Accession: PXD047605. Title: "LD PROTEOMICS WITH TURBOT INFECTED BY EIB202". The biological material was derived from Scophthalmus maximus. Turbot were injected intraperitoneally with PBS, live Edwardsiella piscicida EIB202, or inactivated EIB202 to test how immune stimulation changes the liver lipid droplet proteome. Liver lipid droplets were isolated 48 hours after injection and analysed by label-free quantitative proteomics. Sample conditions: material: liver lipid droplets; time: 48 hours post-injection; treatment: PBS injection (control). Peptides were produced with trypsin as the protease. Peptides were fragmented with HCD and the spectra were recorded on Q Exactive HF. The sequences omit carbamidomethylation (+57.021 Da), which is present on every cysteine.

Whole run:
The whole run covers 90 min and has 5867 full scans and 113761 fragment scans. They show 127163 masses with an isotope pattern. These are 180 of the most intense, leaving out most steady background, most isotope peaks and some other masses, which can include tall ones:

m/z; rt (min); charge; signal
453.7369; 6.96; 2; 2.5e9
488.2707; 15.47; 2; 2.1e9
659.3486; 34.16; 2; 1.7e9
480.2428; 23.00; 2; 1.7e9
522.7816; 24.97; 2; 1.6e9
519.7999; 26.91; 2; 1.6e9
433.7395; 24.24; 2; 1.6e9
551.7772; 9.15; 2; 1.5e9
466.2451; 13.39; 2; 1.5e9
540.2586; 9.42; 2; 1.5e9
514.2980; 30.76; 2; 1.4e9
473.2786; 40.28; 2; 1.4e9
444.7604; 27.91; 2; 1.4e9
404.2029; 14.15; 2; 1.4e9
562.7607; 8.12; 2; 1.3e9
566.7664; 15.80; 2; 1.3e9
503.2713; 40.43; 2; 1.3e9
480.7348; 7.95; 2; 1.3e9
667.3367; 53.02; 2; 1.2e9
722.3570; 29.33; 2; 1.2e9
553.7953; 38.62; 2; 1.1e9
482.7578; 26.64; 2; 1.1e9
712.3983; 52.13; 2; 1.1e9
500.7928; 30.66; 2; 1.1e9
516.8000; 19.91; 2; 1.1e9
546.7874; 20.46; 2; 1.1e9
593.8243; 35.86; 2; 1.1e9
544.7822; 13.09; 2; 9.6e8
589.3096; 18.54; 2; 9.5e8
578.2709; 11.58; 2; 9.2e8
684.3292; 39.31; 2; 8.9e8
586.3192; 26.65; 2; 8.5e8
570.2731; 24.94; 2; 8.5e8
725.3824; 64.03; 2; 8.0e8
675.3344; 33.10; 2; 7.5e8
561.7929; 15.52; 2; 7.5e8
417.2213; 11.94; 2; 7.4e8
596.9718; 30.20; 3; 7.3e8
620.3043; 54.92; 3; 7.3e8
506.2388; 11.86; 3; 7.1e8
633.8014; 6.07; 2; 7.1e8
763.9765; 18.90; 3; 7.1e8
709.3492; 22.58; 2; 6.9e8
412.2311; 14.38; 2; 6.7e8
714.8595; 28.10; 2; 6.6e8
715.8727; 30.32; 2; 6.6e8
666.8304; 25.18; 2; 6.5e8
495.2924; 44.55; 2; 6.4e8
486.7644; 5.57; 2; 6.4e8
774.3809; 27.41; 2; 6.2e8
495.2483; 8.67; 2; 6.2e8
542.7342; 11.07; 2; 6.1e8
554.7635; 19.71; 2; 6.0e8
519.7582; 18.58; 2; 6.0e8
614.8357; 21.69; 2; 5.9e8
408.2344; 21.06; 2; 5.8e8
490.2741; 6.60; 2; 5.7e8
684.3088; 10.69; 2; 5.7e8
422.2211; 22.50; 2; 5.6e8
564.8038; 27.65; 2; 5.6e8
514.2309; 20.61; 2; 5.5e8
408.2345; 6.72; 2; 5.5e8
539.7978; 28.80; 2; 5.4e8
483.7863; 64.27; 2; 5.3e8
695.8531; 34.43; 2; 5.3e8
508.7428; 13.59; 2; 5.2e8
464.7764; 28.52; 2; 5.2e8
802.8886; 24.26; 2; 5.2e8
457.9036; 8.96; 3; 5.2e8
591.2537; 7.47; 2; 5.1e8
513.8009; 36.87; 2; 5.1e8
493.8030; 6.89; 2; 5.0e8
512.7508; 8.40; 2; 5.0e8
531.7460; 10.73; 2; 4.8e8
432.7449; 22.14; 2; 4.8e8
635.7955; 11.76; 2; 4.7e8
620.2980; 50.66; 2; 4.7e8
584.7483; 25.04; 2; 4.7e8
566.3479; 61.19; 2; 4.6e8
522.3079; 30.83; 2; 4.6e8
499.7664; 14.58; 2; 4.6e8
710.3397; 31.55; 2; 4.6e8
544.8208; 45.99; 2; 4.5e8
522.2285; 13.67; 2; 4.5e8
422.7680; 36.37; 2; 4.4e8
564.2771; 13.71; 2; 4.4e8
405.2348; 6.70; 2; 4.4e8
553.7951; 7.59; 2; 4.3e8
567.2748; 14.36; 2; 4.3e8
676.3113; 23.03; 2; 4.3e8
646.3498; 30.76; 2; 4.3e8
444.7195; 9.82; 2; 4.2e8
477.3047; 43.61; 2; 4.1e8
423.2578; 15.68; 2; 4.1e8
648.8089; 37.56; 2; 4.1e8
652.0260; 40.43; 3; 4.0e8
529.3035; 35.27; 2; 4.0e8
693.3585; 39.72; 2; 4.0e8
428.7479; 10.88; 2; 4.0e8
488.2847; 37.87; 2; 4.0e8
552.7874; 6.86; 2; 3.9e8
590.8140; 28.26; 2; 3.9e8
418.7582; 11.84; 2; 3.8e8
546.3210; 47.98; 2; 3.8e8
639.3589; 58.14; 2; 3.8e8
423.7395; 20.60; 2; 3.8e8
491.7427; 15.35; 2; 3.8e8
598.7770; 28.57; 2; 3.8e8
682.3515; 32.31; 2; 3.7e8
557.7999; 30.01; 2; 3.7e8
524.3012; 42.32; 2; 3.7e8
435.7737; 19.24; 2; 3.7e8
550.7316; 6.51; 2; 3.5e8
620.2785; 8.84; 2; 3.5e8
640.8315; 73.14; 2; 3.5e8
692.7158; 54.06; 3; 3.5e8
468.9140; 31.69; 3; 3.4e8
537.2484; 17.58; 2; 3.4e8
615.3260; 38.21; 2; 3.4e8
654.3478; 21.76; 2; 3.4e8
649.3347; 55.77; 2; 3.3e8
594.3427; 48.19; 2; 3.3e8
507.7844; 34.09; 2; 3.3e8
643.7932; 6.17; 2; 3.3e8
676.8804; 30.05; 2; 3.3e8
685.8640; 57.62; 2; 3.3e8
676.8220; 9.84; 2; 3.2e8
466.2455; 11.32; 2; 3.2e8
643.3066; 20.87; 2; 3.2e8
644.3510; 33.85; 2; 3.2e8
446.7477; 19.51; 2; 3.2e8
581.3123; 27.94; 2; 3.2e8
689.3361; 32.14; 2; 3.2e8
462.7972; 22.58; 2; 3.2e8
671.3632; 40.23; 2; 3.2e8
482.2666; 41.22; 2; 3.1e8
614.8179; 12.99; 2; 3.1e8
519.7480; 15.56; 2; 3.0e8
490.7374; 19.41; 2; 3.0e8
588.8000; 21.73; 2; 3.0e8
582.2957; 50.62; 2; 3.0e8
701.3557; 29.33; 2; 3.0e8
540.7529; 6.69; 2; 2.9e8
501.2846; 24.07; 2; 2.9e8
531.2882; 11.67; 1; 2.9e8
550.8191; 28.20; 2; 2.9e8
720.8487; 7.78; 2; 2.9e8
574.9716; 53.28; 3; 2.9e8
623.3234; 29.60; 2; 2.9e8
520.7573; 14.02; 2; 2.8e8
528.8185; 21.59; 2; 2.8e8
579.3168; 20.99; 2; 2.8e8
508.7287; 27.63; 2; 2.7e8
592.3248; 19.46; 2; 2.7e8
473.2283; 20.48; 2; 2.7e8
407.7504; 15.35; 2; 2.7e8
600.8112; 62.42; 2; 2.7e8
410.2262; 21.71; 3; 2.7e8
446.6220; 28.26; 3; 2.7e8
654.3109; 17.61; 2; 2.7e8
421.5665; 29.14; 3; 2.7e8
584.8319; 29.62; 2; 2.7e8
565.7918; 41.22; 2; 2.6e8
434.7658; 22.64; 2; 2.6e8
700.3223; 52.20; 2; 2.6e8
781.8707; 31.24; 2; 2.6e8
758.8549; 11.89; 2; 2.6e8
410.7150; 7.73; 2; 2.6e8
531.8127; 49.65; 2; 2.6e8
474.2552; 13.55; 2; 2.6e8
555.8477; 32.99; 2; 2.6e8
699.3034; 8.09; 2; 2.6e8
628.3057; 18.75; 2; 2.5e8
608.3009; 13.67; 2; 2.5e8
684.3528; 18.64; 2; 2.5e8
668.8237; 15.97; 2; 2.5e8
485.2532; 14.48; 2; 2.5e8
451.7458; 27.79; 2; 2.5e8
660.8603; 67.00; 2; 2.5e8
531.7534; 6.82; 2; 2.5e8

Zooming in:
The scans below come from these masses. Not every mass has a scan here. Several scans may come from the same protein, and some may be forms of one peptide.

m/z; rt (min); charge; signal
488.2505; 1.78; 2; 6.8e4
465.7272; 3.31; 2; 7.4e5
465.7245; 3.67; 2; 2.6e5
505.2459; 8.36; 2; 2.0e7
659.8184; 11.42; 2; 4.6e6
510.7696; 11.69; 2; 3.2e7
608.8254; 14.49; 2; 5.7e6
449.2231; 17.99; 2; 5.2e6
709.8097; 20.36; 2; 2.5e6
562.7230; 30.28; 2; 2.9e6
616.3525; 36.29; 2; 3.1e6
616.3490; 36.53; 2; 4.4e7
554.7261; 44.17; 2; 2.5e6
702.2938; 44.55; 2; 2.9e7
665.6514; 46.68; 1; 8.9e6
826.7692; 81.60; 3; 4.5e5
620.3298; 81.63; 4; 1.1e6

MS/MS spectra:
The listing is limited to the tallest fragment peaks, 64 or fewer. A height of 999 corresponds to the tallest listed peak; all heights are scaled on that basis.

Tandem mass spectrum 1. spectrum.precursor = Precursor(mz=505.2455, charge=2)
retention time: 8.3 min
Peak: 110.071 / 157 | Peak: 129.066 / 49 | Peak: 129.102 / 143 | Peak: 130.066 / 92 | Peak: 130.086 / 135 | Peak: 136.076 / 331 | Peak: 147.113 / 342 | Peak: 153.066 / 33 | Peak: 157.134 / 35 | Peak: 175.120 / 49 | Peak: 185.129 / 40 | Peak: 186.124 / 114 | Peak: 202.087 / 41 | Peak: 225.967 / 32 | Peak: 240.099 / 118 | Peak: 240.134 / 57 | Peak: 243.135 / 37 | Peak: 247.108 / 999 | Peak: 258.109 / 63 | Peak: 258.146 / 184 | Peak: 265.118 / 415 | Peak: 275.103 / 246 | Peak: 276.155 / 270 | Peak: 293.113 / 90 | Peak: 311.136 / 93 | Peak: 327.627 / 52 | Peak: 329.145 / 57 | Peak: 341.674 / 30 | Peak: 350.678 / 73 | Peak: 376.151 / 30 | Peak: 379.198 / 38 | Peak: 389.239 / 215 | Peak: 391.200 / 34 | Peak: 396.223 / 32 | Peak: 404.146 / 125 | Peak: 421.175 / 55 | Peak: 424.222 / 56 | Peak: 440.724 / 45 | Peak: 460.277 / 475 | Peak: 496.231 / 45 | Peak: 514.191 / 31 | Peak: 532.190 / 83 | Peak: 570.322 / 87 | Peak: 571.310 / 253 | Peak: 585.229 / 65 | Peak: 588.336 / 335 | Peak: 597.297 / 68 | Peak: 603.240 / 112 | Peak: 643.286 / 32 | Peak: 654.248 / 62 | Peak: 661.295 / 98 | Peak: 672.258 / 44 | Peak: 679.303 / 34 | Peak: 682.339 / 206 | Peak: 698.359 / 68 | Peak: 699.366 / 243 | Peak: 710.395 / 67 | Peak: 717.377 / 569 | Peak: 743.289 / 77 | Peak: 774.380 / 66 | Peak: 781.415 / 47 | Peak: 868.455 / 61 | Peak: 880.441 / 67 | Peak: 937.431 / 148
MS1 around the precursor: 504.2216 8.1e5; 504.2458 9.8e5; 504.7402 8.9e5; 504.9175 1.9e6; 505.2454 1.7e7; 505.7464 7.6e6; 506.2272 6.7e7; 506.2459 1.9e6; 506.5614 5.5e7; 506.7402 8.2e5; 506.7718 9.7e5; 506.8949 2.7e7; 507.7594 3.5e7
Matches: {"EYEQALEK": 0.99}
Protein: C-type lectin domain-containing protein (LOC118286739, A0A8D3DWD4)
Labelled peaks:
- 717.377: y6
- 460.277: y4
- 265.118: a2
- 147.113: y1
- 588.336: y5
- 136.076: immonium Y
- 276.155: y2
- 571.310: y5-NH3
- 275.103: b2-H2O
- 699.366: y6-H2O
- 389.239: y3
- 258.146: y2-H2O
- 129.102: y1-H2O
- 130.086: y1-NH3
- 404.146: b3-H2O
- 240.099: internal EQ-H2O
- 603.240: b5-H2O
- 311.136: internal EQA-H2O
- 293.113: b2
- 570.322: y5-H2O
- 350.678: y6-NH3 2+
- 880.441: y7
- 258.109: internal EQ
- 329.145: internal EQA
- 421.175: internal YEQ
- 440.724: y7 2+
- 185.129: internal AL
- 243.135: internal LE
- 157.134: internal AL-CO

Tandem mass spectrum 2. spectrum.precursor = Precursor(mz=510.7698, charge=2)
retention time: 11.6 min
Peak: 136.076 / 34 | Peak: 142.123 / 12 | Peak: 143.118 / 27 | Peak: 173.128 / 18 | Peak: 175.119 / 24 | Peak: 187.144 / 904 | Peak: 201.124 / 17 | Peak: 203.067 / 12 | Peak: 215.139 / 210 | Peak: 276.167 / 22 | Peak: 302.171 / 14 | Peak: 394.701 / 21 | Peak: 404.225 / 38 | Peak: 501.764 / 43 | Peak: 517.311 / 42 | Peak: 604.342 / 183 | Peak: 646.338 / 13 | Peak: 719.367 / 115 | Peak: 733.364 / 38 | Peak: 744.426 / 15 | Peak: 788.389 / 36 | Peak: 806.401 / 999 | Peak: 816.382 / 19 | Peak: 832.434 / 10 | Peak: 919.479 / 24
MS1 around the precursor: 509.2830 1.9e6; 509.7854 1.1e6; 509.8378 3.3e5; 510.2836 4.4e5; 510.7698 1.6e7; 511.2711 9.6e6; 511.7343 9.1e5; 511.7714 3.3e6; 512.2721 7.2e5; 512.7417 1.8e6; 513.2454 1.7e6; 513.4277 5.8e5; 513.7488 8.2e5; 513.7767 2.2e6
Matches: {"TLSDSLQTR": 0.99}
Protein: C-type lectin domain-containing protein (LOC118286739, A0A8D3DWD4)
Labelled peaks:
- 806.401: y7
- 187.144: a2
- 215.139: b2
- 604.342: y5
- 719.367: y6
- 501.764: prec-H2O 2+
- 517.311: y4
- 404.225: y3
- 788.389: y7-H2O
- 919.479: y8
- 175.119: y1
- 276.167: y2
- 394.701: y7-H2O 2+
- 173.128: internal LS-CO
- 201.124: internal LS
- 302.171: b3
- 203.067: internal SD

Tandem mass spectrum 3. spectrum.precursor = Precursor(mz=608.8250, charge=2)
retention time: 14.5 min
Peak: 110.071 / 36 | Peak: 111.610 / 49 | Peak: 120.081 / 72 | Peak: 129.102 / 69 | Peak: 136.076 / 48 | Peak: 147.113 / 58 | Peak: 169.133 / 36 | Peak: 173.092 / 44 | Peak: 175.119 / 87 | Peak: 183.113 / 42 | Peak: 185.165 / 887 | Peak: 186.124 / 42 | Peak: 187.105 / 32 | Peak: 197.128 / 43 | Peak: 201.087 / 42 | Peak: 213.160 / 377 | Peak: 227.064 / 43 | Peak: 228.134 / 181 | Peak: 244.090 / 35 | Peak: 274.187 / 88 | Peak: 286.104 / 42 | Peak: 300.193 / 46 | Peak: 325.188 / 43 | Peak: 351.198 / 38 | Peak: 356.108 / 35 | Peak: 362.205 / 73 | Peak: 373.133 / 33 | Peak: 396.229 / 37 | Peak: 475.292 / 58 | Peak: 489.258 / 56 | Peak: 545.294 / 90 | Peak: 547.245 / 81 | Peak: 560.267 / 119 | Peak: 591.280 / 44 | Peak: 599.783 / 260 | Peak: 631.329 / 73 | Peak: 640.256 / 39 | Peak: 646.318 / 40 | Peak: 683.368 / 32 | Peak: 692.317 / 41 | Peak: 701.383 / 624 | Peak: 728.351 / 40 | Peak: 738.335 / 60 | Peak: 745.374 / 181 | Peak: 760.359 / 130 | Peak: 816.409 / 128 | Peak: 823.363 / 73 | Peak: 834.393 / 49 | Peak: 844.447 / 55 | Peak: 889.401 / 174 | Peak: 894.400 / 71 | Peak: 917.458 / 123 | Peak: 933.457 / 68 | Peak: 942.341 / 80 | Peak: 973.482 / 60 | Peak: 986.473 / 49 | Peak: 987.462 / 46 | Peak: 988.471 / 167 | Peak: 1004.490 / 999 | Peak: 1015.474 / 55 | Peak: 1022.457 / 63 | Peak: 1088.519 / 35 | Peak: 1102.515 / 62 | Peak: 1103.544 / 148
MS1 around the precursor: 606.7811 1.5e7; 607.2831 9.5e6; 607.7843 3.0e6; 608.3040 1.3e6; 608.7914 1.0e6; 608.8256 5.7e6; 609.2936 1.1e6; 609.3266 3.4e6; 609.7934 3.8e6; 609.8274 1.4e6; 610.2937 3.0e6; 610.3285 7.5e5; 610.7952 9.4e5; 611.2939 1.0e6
Matches: {"IVSTDPELNTK": 0.99}
Protein: Nuclear migration protein nudC (F2P81_001188, A0A6A4TQM0)
Labelled peaks:
- 1004.490: y9
- 185.165: a2
- 701.383: y6
- 213.160: b2
- 816.409: y7
- 917.458: y8
- 362.205: y3
- 129.102: y1-H2O
- 147.113: y1
- 475.292: y4
- 986.473: y9-H2O
- 987.462: y9-NH3
- 300.193: b3
- 351.198: y6 2+
- 683.368: y6-H2O
Probably co-isolated: INVENVEENR/2 at m/z 608.30, with y1 175.119, b2 228.134, y4 547.245, y5 646.318, y6 760.359, y7 889.401, y8 988.471, y9 1102.515

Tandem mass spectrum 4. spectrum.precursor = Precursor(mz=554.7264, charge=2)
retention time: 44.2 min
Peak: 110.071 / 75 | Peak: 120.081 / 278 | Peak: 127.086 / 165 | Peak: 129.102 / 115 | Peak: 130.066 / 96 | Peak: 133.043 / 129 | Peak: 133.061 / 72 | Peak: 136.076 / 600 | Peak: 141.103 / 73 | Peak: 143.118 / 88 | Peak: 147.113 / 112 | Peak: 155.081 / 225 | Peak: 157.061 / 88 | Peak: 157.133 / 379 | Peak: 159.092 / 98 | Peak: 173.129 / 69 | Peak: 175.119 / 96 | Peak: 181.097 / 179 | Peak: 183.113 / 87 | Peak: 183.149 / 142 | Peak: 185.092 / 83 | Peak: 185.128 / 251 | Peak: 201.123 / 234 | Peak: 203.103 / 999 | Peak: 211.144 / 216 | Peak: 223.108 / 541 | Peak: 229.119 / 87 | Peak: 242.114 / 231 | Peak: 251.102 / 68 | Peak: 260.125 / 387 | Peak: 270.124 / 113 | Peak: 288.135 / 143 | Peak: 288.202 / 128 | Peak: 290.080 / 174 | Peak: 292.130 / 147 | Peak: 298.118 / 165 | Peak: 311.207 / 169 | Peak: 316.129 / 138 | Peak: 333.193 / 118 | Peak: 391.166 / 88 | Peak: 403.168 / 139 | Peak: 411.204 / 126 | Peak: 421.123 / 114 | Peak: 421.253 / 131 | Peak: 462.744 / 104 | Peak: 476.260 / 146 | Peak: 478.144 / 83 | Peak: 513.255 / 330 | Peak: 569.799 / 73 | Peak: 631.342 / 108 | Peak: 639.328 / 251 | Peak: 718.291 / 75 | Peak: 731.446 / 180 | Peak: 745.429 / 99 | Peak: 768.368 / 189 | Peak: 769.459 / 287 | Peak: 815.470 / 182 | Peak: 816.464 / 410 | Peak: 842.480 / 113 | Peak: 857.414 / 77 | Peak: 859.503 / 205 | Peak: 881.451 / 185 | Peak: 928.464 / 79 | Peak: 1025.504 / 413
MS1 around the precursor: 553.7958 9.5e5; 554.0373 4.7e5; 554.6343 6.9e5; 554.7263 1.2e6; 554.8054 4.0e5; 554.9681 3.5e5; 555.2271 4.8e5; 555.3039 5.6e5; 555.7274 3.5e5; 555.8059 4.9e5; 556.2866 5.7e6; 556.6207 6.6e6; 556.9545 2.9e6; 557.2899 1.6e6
Matches: {"EWLCEMGPS": 0.99}
Protein: C-type lectin domain-containing protein (LOC118286739, A0A8D3DWD4)
Labelled peaks:
- 203.103: y2
- 260.125: y3
- 242.114: y3-H2O
- 298.118: b2-H2O
- 288.135: a2
- 403.168: internal LCE
- 316.129: b2
- 133.043: immonium C(cam)
- 411.204: b3-H2O
- 421.123: internal CEM
- 159.092: immonium W
- 391.166: y4
- 478.144: internal CEMG
- 185.092: y2-H2O
- 718.291: b5

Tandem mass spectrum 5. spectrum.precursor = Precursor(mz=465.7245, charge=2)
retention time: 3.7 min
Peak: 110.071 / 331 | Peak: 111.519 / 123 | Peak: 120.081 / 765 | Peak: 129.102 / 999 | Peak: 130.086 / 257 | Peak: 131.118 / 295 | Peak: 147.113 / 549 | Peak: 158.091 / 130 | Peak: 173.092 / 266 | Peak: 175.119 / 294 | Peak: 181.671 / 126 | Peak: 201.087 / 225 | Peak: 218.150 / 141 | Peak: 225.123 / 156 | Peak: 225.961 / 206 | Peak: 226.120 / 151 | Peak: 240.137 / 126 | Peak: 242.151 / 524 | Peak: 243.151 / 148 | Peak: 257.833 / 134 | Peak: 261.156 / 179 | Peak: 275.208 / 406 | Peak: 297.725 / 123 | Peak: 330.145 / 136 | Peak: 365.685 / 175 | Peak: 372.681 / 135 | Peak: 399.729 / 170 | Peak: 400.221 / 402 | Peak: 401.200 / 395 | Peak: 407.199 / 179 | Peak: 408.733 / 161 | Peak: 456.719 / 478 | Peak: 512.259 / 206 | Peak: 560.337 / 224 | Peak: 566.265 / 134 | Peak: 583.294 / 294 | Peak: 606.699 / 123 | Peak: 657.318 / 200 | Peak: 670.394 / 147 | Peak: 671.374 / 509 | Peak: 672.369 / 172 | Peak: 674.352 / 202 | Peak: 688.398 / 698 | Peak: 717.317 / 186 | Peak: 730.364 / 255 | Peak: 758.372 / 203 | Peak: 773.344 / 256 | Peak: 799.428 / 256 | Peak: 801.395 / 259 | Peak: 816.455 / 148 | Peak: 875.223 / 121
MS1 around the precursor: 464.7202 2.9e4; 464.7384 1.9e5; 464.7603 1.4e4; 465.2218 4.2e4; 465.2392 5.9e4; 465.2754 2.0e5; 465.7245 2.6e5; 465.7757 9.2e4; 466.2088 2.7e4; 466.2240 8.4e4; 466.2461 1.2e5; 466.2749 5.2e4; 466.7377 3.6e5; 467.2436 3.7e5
Matches: {"EAFANHNK": 0.99}
Protein: Nuclear migration protein nudC (F2P81_001188, A0A6A4TQM0)
Labelled peaks:
- 129.102: y1-H2O
- 120.081: immonium F
- 147.113: y1
- 456.719: prec-H2O 2+
- 401.200: y7 2+
- 110.071: immonium H
- 583.294: y5
- 173.092: a2
- 801.395: y7
- 130.086: y1-NH3
- 730.364: y6
- 201.087: b2
- 512.259: y4
- 261.156: y2
- 365.685: y6 2+
- 330.145: b3-H2O
- 566.265: y5-NH3

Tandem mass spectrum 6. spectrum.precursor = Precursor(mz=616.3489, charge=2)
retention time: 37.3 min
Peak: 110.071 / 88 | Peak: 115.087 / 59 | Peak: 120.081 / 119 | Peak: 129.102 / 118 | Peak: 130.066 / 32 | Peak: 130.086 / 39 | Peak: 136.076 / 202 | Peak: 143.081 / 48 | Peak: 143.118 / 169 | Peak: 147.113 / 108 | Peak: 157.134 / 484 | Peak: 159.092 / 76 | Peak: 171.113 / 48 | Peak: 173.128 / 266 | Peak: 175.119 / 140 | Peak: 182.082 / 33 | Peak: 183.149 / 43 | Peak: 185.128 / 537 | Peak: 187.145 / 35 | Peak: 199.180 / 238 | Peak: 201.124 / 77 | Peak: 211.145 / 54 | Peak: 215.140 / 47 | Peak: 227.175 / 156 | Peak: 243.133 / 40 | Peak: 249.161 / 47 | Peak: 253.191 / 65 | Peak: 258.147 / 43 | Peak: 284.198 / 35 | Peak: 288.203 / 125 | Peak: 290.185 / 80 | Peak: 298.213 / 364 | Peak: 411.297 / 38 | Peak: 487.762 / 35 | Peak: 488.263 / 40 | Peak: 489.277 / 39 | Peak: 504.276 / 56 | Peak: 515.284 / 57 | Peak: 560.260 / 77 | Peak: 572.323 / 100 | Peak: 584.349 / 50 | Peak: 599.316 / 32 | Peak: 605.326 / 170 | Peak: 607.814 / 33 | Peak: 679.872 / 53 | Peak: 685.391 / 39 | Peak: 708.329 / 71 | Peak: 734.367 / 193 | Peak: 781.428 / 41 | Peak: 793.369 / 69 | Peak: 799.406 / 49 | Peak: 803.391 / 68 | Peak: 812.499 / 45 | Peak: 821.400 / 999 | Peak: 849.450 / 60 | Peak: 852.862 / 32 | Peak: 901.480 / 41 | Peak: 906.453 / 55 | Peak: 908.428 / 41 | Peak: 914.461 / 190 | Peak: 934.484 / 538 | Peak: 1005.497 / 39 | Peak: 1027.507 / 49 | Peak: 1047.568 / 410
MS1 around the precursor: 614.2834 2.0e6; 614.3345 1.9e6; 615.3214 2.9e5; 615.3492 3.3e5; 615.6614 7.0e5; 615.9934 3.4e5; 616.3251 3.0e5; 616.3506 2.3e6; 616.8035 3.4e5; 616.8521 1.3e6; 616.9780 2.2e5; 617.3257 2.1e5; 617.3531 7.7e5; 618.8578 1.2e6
Matches: {"AILLSETSEIR": 0.99}
Protein: a variant or close relative of C-type lectin domain-containing protein (LOC118286739, A0A8D3DWD4)
Labelled peaks:
- 821.400: y7
- 934.484: y8
- 185.128: b2
- 157.134: a2
- 1047.568: y9
- 298.213: b3
- 173.128: internal LS-CO
- 199.180: internal IL-CO
- 734.367: y6
- 605.326: y5
- 227.175: internal IL
- 175.119: y1
- 288.203: y2
- 201.124: internal LS
- 803.391: y7-H2O
- 515.284: y9-H2O 2+
- 504.276: y4
- 215.140: internal EI-CO
- 243.133: internal EI
- 411.297: b4

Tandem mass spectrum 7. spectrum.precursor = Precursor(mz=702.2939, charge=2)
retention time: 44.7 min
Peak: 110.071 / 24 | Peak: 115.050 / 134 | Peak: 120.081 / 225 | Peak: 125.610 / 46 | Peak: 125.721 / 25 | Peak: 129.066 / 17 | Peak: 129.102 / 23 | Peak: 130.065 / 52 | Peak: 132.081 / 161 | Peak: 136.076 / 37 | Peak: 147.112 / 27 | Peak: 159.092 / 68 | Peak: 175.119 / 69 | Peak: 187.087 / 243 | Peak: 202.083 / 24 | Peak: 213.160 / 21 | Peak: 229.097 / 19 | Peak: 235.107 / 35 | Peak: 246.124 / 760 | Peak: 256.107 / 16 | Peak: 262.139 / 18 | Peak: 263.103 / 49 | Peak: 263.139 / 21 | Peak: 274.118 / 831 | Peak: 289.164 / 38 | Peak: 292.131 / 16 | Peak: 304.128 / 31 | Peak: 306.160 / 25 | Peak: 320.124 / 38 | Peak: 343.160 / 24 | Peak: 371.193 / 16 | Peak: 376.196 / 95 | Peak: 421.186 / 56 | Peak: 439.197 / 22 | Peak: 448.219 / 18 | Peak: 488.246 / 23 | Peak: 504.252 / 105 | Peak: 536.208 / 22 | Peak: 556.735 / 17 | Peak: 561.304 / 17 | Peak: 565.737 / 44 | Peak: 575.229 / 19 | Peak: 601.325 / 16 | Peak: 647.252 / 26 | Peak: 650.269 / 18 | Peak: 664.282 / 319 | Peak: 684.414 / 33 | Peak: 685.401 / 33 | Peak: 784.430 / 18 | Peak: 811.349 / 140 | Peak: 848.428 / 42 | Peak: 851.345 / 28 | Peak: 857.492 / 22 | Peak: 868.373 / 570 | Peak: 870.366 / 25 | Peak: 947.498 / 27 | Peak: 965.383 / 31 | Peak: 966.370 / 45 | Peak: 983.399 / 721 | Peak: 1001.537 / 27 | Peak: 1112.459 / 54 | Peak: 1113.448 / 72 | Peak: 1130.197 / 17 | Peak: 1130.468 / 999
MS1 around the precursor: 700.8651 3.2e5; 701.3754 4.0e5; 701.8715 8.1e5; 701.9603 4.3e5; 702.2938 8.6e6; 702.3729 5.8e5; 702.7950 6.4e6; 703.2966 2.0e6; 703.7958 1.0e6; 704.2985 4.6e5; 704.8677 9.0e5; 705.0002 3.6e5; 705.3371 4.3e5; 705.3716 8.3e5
Matches: {"SWFDGFCQSNR": 0.99}
Protein: C-type lectin domain-containing protein (LOC118286739, A0A8D3DWD4)
Labelled peaks:
- 1130.468: y9
- 274.118: b2
- 246.124: a2
- 983.399: y8
- 868.373: y7
- 664.282: y5
- 120.081: immonium F
- 811.349: y6
- 504.252: y4
- 376.196: y3
- 1113.448: y9-NH3
- 175.119: y1
- 159.092: immonium W
- 421.186: b3
- 1112.459: y9-H2O
- 263.103: internal FD
- 966.370: y8-NH3
- 565.737: y9 2+
- 320.124: internal FDG
- 289.164: y2
- 235.107: internal FD-CO
- 965.383: y8-H2O
- 851.345: y7-NH3
- 647.252: y5-NH3
- 202.083: internal SN
- 536.208: b4
- 575.229: b5-H2O
- 650.269: y10-NH3 2+
- 556.735: y9-H2O 2+
- 256.107: b2-H2O

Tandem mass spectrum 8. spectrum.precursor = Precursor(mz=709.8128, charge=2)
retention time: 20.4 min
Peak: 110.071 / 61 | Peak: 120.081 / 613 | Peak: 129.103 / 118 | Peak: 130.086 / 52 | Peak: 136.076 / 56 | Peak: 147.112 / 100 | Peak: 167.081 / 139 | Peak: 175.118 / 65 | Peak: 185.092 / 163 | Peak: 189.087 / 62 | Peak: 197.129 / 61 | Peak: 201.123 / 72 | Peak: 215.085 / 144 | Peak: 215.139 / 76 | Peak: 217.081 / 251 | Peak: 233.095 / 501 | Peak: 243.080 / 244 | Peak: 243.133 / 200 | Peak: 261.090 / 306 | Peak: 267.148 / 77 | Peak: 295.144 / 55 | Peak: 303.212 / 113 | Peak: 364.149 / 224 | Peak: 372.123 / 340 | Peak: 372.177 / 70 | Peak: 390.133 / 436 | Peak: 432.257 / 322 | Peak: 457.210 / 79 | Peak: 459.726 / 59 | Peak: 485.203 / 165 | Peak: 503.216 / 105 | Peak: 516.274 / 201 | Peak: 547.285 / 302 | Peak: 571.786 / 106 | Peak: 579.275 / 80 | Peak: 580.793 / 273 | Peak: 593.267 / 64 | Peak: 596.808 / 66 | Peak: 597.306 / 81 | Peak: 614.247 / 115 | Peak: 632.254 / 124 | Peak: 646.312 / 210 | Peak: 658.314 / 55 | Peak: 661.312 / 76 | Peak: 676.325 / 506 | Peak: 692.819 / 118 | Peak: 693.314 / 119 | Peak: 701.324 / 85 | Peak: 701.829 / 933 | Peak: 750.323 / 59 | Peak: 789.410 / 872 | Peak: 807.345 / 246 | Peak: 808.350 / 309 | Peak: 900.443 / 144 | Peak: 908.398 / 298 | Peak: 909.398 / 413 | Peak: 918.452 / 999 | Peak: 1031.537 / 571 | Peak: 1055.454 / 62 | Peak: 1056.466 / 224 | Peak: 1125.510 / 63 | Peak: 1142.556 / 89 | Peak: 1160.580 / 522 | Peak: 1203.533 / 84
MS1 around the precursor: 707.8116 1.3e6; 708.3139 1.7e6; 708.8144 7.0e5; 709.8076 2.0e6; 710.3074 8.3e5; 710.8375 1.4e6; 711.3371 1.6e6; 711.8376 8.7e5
Matches: {"TDFFTGGDSGSAEK": 0.90}
Protein: Nuclear migration protein nudC (F2P81_001188, A0A6A4TQM0)
Labelled peaks:
- 120.081: immonium F
- 908.398: y10
- 217.081: b2
- 807.345: y9
- 364.149: b3
- 129.103: y1-H2O
- 147.112: y1
- 1055.454: y11
- 189.087: a2
- 750.323: y8
- 130.086: y1-NH3

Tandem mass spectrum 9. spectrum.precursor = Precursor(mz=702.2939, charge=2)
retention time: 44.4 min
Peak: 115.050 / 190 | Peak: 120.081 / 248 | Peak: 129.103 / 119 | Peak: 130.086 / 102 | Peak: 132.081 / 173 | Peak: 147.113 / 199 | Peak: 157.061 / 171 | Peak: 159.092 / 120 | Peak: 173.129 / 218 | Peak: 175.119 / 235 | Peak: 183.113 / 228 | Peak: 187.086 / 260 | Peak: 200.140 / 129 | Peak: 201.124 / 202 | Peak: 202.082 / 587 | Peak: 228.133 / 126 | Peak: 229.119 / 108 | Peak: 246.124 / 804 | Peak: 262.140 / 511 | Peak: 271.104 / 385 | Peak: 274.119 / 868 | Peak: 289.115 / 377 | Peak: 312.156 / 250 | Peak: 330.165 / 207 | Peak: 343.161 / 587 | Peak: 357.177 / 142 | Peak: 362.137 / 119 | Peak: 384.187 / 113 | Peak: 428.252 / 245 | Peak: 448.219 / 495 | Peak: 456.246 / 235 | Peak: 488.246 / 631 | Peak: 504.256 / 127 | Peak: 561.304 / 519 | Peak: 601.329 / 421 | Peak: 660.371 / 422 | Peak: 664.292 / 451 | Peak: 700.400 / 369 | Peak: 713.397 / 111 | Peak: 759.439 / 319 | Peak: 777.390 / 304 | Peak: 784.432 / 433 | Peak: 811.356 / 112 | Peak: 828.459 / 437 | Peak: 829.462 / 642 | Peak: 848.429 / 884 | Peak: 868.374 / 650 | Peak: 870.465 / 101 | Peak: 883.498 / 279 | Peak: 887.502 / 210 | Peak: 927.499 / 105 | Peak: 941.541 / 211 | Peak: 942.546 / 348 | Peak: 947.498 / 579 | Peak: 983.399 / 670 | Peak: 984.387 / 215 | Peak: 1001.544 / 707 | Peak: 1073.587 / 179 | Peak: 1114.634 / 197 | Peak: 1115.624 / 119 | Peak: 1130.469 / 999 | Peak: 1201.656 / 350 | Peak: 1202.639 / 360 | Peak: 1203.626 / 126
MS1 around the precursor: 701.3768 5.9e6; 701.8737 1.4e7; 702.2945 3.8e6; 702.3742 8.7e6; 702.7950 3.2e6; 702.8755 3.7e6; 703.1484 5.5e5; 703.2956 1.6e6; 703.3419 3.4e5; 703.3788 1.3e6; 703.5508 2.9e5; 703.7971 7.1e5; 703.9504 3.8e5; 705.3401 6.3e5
Same precursor as scan 7 and at about the same time. The peaks in common include scan 7's b2, y1, y4, y5, y6, y7, y8 and y9.
Matches: {"SWFDGFCQSNR": 0.99}
Protein: C-type lectin domain-containing protein (LOC118286739, A0A8D3DWD4)
Labelled peaks:
- 1130.469: y9
- 274.119: b2
- 246.124: a2
- 983.399: y8
- 868.374: y7
- 664.292: y5
- 120.081: immonium F
- 175.119: y1
- 504.256: y4
- 159.092: immonium W
- 811.356: y6
Probably co-isolated: VTEMLQVLPSER/2 at m/z 701.38, with b2 201.124, b3 330.165, y4 488.246, y5 601.329, y6 700.400, y7 828.459, y8 941.541

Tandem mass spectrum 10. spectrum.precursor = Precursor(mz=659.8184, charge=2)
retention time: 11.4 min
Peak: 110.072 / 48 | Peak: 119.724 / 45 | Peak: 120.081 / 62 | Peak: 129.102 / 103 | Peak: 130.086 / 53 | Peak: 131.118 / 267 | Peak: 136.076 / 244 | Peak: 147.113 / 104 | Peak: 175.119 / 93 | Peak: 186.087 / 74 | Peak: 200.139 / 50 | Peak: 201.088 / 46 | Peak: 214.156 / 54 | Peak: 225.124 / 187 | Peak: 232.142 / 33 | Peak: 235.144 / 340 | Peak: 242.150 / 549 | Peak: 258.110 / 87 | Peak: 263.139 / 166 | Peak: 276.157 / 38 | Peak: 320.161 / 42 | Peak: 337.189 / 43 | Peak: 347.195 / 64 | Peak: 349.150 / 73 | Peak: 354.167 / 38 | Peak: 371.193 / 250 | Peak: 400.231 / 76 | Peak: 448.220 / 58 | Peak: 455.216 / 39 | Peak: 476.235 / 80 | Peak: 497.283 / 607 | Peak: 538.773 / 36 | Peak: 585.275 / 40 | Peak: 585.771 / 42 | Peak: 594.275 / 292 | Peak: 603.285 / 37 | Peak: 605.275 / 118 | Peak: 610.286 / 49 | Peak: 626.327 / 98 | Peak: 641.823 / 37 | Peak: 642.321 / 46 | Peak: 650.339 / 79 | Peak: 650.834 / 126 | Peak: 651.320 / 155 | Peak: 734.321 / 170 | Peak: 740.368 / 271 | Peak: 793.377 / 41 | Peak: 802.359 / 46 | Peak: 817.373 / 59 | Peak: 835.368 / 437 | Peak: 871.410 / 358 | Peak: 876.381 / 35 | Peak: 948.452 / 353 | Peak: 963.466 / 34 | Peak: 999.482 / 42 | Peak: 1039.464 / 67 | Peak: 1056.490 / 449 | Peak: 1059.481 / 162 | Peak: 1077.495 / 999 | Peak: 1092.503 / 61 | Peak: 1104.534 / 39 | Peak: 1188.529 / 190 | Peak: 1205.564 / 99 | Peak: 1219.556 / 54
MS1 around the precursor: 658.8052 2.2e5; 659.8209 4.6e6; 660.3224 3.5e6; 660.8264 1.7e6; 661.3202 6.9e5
Matches: {"IQELTEEEAEK": 0.90}
Protein: Nuclear migration protein nudC (F2P81_001188, A0A6A4TQM0)
Labelled peaks:
- 1077.495: y9
- 242.150: b2
- 835.368: y7
- 948.452: y8
- 594.275: y10-H2O 2+
- 371.193: b3
- 1188.529: y10-NH3
- 225.124: b2-NH3
- 734.321: y6
- 1059.481: y9-H2O
- 605.275: y5
- 147.113: y1
- 129.102: y1-H2O
- 1205.564: y10
- 258.110: internal QE
- 476.235: y4
- 347.195: y3
- 214.156: a2
- 130.086: y1-NH3
- 201.088: internal EA
- 354.167: b3-NH3
- 276.157: y2
- 603.285: y10 2+

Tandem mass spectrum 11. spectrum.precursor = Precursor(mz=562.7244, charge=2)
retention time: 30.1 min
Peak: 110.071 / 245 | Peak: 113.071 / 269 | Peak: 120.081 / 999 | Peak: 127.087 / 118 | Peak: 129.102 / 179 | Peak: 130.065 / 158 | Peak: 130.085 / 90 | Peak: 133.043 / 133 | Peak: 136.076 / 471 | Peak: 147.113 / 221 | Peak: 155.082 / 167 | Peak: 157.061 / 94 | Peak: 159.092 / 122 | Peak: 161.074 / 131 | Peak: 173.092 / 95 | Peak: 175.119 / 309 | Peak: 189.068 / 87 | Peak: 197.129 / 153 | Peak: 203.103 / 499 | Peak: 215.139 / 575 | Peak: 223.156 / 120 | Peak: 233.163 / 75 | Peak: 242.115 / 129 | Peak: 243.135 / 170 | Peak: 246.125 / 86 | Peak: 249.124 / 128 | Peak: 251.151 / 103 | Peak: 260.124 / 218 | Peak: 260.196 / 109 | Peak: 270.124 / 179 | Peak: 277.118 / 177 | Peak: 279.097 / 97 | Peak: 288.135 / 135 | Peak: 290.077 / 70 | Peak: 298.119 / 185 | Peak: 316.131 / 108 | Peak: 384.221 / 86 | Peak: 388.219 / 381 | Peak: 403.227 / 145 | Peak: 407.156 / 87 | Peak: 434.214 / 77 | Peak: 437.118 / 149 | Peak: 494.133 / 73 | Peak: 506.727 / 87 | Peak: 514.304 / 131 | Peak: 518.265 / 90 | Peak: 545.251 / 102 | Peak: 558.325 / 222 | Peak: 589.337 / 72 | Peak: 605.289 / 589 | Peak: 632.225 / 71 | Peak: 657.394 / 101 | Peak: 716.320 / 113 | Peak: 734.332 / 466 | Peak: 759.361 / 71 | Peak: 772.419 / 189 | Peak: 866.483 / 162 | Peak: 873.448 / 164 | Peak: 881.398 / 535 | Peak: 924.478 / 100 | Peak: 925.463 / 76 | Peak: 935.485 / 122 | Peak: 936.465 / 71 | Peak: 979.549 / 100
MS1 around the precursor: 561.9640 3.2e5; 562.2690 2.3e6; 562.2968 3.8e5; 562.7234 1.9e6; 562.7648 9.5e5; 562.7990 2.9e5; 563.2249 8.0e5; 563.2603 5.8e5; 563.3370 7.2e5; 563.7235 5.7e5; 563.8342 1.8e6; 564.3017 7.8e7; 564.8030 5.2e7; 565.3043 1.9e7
Relative to scan 4, the neutral mass is about 16.00 Da heavier. Recurring here: that scan's b2, y2 and y3. Moved by the same mass: scan 4's y4 to 407.156.
Matches: {"EWLCEM(+15.99)GPS": 0.90}
Protein: C-type lectin domain-containing protein (LOC118286739, A0A8D3DWD4)
Labelled peaks:
- 203.103: y2
- 260.124: y3
- 298.119: b2-H2O
- 288.135: a2
- 133.043: immonium C(cam)
- 242.115: y3-H2O
- 159.092: immonium W
- 316.131: b2
- 407.156: y4

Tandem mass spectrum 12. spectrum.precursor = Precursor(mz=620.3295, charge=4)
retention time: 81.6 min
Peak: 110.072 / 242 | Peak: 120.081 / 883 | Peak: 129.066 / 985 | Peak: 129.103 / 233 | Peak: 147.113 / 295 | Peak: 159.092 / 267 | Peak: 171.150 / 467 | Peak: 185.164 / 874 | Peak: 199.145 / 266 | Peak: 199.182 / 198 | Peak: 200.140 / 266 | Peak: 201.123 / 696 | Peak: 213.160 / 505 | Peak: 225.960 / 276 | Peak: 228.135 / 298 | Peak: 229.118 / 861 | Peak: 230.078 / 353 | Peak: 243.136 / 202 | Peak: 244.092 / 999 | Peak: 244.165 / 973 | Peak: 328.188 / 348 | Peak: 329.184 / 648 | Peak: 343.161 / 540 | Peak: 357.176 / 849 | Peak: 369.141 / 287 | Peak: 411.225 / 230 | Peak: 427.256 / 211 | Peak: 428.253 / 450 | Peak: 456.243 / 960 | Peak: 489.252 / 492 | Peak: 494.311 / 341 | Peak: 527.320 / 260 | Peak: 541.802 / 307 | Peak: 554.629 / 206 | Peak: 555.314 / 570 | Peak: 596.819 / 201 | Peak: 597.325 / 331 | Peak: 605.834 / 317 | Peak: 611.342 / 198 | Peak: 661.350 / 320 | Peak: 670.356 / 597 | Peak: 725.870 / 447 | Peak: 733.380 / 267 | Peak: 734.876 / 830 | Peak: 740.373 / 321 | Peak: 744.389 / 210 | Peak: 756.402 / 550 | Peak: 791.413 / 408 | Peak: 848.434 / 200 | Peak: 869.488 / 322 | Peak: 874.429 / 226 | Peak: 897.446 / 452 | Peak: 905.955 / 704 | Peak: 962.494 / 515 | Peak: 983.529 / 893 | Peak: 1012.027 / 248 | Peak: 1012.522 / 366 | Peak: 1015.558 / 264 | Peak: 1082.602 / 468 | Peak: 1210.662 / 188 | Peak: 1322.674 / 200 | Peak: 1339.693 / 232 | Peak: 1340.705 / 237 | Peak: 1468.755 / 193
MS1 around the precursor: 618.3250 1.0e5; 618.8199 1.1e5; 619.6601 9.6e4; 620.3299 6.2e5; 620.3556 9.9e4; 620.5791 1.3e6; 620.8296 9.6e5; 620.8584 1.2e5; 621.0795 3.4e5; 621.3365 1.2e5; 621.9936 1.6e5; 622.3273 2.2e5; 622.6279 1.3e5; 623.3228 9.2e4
Matches: {"GADLVVIDNLEEQVNLFDHLPK": 0.99}
Protein: C-type lectin domain-containing protein (LOC118286739, A0A8D3DWD4)
Labelled peaks:
- 244.092: b3
- 129.066: b2
- 244.165: y2
- 456.243: b5
- 983.529: y8
- 120.081: immonium F
- 185.164: internal LV-CO
- 229.118: internal DL
- 357.176: b4
- 734.876: y12 2+
- 905.955: y15 2+
- 201.123: internal DL-CO
- 329.184: a4
- 670.356: y11 2+
- 555.314: b6
- 756.402: y6
- 343.161: internal IDN
- 962.494: y16 2+
- 213.160: internal LV
- 1082.602: y9
- 171.150: internal VV-CO
- 897.446: y15-NH3 2+
- 428.253: a5
- 725.870: y12-H2O 2+
- 791.413: y13 2+
- 1012.522: y17 2+ 13C
- 230.078: internal DN
- 328.188: internal DLV
- 494.311: y4
- 597.325: y10-NH3 2+
- 869.488: y7
- 661.350: y11-H2O 2+
- 605.834: y10 2+
- 541.802: y9 2+
- 228.135: internal NL
- 147.113: y1
- 199.145: internal VV
- 200.140: internal NL-CO
- 527.320: a6
- 1012.027: y17 2+
- 110.072: immonium H
- 1340.705: y11 13C
- 129.103: y1-H2O
- 1339.693: y11
- 427.256: internal DLVV
- 243.136: internal LE
- 596.819: y10-H2O 2+
- 1322.674: y11-NH3
- 848.434: y14 2+
- 1468.755: y12
- 1210.662: y10

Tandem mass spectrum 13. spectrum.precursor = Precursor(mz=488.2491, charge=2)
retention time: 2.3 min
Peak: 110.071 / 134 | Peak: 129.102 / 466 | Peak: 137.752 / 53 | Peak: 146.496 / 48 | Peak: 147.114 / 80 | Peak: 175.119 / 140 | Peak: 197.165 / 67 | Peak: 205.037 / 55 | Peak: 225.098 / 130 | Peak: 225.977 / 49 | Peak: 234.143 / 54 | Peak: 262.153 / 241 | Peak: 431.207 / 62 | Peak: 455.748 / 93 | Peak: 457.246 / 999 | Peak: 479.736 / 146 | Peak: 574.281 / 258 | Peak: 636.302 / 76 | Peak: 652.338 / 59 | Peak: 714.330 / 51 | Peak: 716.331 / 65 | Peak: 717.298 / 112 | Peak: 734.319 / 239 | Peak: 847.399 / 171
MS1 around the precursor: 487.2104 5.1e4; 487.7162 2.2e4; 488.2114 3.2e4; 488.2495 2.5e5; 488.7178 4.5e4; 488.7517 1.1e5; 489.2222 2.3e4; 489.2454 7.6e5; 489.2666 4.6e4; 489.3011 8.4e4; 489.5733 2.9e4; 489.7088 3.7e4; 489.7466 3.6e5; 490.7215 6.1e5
Matches: {"KICPENSK": 0.95}
Protein: Nuclear migration protein nudC (F2P81_001188, A0A6A4TQM0)
Labelled peaks:
- 129.102: y1-H2O
- 574.281: y5
- 734.319: y6
- 847.399: y7
- 479.736: prec-NH3 2+
- 717.298: y6-NH3
- 147.114: y1
- 234.143: y2

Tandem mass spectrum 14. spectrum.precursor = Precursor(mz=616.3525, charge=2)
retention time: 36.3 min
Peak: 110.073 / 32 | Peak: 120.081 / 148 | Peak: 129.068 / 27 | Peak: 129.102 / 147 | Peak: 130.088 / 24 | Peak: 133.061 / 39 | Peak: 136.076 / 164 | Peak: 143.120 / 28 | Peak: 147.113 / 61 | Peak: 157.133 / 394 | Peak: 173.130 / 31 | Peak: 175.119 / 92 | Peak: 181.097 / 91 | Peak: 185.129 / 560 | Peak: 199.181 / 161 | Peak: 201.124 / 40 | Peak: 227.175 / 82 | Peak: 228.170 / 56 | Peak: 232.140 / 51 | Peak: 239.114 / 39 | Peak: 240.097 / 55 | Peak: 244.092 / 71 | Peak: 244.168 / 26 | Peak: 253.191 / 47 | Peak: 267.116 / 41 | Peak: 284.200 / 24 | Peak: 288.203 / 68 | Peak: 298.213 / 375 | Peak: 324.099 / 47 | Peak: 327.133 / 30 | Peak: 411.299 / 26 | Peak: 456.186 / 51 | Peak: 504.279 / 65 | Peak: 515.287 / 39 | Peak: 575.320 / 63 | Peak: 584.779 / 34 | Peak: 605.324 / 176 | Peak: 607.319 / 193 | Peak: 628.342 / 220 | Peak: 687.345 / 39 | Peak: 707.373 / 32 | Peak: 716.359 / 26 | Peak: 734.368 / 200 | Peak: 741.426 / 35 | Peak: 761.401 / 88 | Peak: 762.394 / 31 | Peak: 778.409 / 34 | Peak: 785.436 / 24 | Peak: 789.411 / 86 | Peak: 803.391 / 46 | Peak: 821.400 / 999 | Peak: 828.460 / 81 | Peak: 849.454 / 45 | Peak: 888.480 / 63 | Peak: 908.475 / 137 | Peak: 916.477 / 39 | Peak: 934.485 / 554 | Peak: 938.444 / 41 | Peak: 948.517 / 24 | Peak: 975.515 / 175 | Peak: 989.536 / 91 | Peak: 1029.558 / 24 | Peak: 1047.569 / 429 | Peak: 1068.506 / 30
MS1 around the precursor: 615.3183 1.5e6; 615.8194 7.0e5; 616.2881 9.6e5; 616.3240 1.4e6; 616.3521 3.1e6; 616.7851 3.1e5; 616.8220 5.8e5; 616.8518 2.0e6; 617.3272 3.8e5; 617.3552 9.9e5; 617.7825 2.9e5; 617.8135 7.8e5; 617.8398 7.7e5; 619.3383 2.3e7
Same precursor as scan 6. The peaks in common include scan 6's y1, y2, y4, y5, y6, y7, y8 and y9.
Matches: {"AILLSETSEIR": 0.90}
Protein: a variant or close relative of C-type lectin domain-containing protein (LOC118286739, A0A8D3DWD4)
Labelled peaks:
- 821.400: y7
- 185.129: b2
- 934.485: y8
- 1047.569: y9
- 157.133: a2
- 298.213: b3
- 734.368: y6
- 605.324: y5
- 199.181: internal IL-CO
- 175.119: y1
- 227.175: internal IL
- 288.203: y2
- 504.279: y4
- 803.391: y7-H2O
- 201.124: internal LS
- 515.287: y9-H2O 2+
- 916.477: y8-H2O
- 173.130: internal LS-CO
- 411.299: b4
- 716.359: y6-H2O
- 1029.558: y9-H2O
Probably co-isolated: DQTVVDPFSPK/2 at m/z 616.81, with y1 147.113, b2 244.092, y2 244.168, y5 575.320, y7 789.411, y8 888.480, y9 989.536

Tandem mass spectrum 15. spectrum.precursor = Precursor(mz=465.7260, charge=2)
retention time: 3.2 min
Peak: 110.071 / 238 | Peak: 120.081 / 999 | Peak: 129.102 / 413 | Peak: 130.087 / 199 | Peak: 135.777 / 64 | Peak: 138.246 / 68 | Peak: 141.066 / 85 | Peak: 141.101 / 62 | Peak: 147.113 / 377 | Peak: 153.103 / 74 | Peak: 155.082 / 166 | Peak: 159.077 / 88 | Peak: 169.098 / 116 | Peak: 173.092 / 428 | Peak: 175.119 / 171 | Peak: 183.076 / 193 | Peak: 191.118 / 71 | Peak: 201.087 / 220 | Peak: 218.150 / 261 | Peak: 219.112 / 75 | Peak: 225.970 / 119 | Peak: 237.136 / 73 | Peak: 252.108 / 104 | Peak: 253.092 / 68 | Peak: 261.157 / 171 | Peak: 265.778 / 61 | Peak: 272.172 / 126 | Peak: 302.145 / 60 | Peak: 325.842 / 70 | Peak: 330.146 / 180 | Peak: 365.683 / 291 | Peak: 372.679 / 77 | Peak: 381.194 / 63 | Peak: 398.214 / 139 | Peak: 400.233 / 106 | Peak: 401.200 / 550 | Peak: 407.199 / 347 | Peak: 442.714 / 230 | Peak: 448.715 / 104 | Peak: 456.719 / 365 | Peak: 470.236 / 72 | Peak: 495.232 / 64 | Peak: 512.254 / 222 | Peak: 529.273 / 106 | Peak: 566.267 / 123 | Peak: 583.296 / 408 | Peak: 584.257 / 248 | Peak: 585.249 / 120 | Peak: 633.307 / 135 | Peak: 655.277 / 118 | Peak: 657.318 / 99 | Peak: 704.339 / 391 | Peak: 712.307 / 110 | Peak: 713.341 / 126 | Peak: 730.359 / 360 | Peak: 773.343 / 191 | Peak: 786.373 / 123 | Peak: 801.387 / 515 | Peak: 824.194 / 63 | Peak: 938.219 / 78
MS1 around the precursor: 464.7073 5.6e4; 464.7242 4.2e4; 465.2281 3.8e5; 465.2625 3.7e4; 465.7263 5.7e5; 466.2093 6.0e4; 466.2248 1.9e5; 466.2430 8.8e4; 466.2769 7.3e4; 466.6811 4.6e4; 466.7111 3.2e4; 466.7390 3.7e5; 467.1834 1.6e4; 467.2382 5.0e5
Same precursor as scan 5 and at about the same time. The peaks in common include scan 5's y1, y2, y4, y5, y6, y6 2+, y7 and y7 2+.
Matches: {"EAFANHNK": 0.99}
Protein: Nuclear migration protein nudC (F2P81_001188, A0A6A4TQM0)
Labelled peaks:
- 120.081: immonium F
- 401.200: y7 2+
- 801.387: y7
- 173.092: a2
- 129.102: y1-H2O
- 583.296: y5
- 147.113: y1
- 456.719: prec-H2O 2+
- 730.359: y6
- 365.683: y6 2+
- 110.071: immonium H
- 512.254: y4
- 201.087: b2
- 130.087: y1-NH3
- 183.076: b2-H2O
- 330.146: b3-H2O
- 261.157: y2
- 398.214: y3
- 713.341: y6-NH3
- 566.267: y5-NH3
- 252.108: internal NH
- 219.112: internal AF
- 191.118: internal AF-CO
- 495.232: y4-NH3
- 381.194: y3-NH3

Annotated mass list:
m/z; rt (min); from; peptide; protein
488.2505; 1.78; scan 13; KICPENSK; Nuclear migration protein nudC (A0A6A4TQM0)
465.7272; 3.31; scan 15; EAFANHNK; Nuclear migration protein nudC (A0A6A4TQM0)
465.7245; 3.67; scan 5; EAFANHNK; Nuclear migration protein nudC (A0A6A4TQM0)
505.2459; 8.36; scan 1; EYEQALEK; C-type lectin domain-containing protein (A0A8D3DWD4)
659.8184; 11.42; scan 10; IQELTEEEAEK; Nuclear migration protein nudC (A0A6A4TQM0)
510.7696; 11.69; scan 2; TLSDSLQTR; C-type lectin domain-containing protein (A0A8D3DWD4)
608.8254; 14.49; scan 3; IVSTDPELNTK; Nuclear migration protein nudC (A0A6A4TQM0)
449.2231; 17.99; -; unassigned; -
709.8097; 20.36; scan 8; TDFFTGGDSGSAEK; Nuclear migration protein nudC (A0A6A4TQM0)
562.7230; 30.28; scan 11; EWLCEM(+15.99)GPS; C-type lectin domain-containing protein (A0A8D3DWD4)
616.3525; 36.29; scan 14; AILLSETSEIR; a variant or close relative of C-type lectin domain-containing protein (A0A8D3DWD4)
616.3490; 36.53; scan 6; AILLSETSEIR; a variant or close relative of C-type lectin domain-containing protein (A0A8D3DWD4)
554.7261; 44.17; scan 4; EWLCEMGPS; C-type lectin domain-containing protein (A0A8D3DWD4)
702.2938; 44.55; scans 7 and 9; SWFDGFCQSNR; C-type lectin domain-containing protein (A0A8D3DWD4)
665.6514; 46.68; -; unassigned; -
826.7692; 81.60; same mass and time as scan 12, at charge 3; GADLVVIDNLEEQVNLFDHLPK; C-type lectin domain-containing protein (A0A8D3DWD4)
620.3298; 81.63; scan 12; GADLVVIDNLEEQVNLFDHLPK; C-type lectin domain-containing protein (A0A8D3DWD4)

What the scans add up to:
- Scans 1, 2, 4, 6, 7, 9, 11, 12 and 14: 6 peptides of C-type lectin domain-containing protein (LOC118286739, A0A8D3DWD4) or of its close relatives.
- Scans 3, 5, 8, 10, 13 and 15: 5 peptides of Nuclear migration protein nudC (F2P81_001188, A0A6A4TQM0). These scans cover residues 389-402, 406-413, 458-468 and 615-633 of its 689 residues.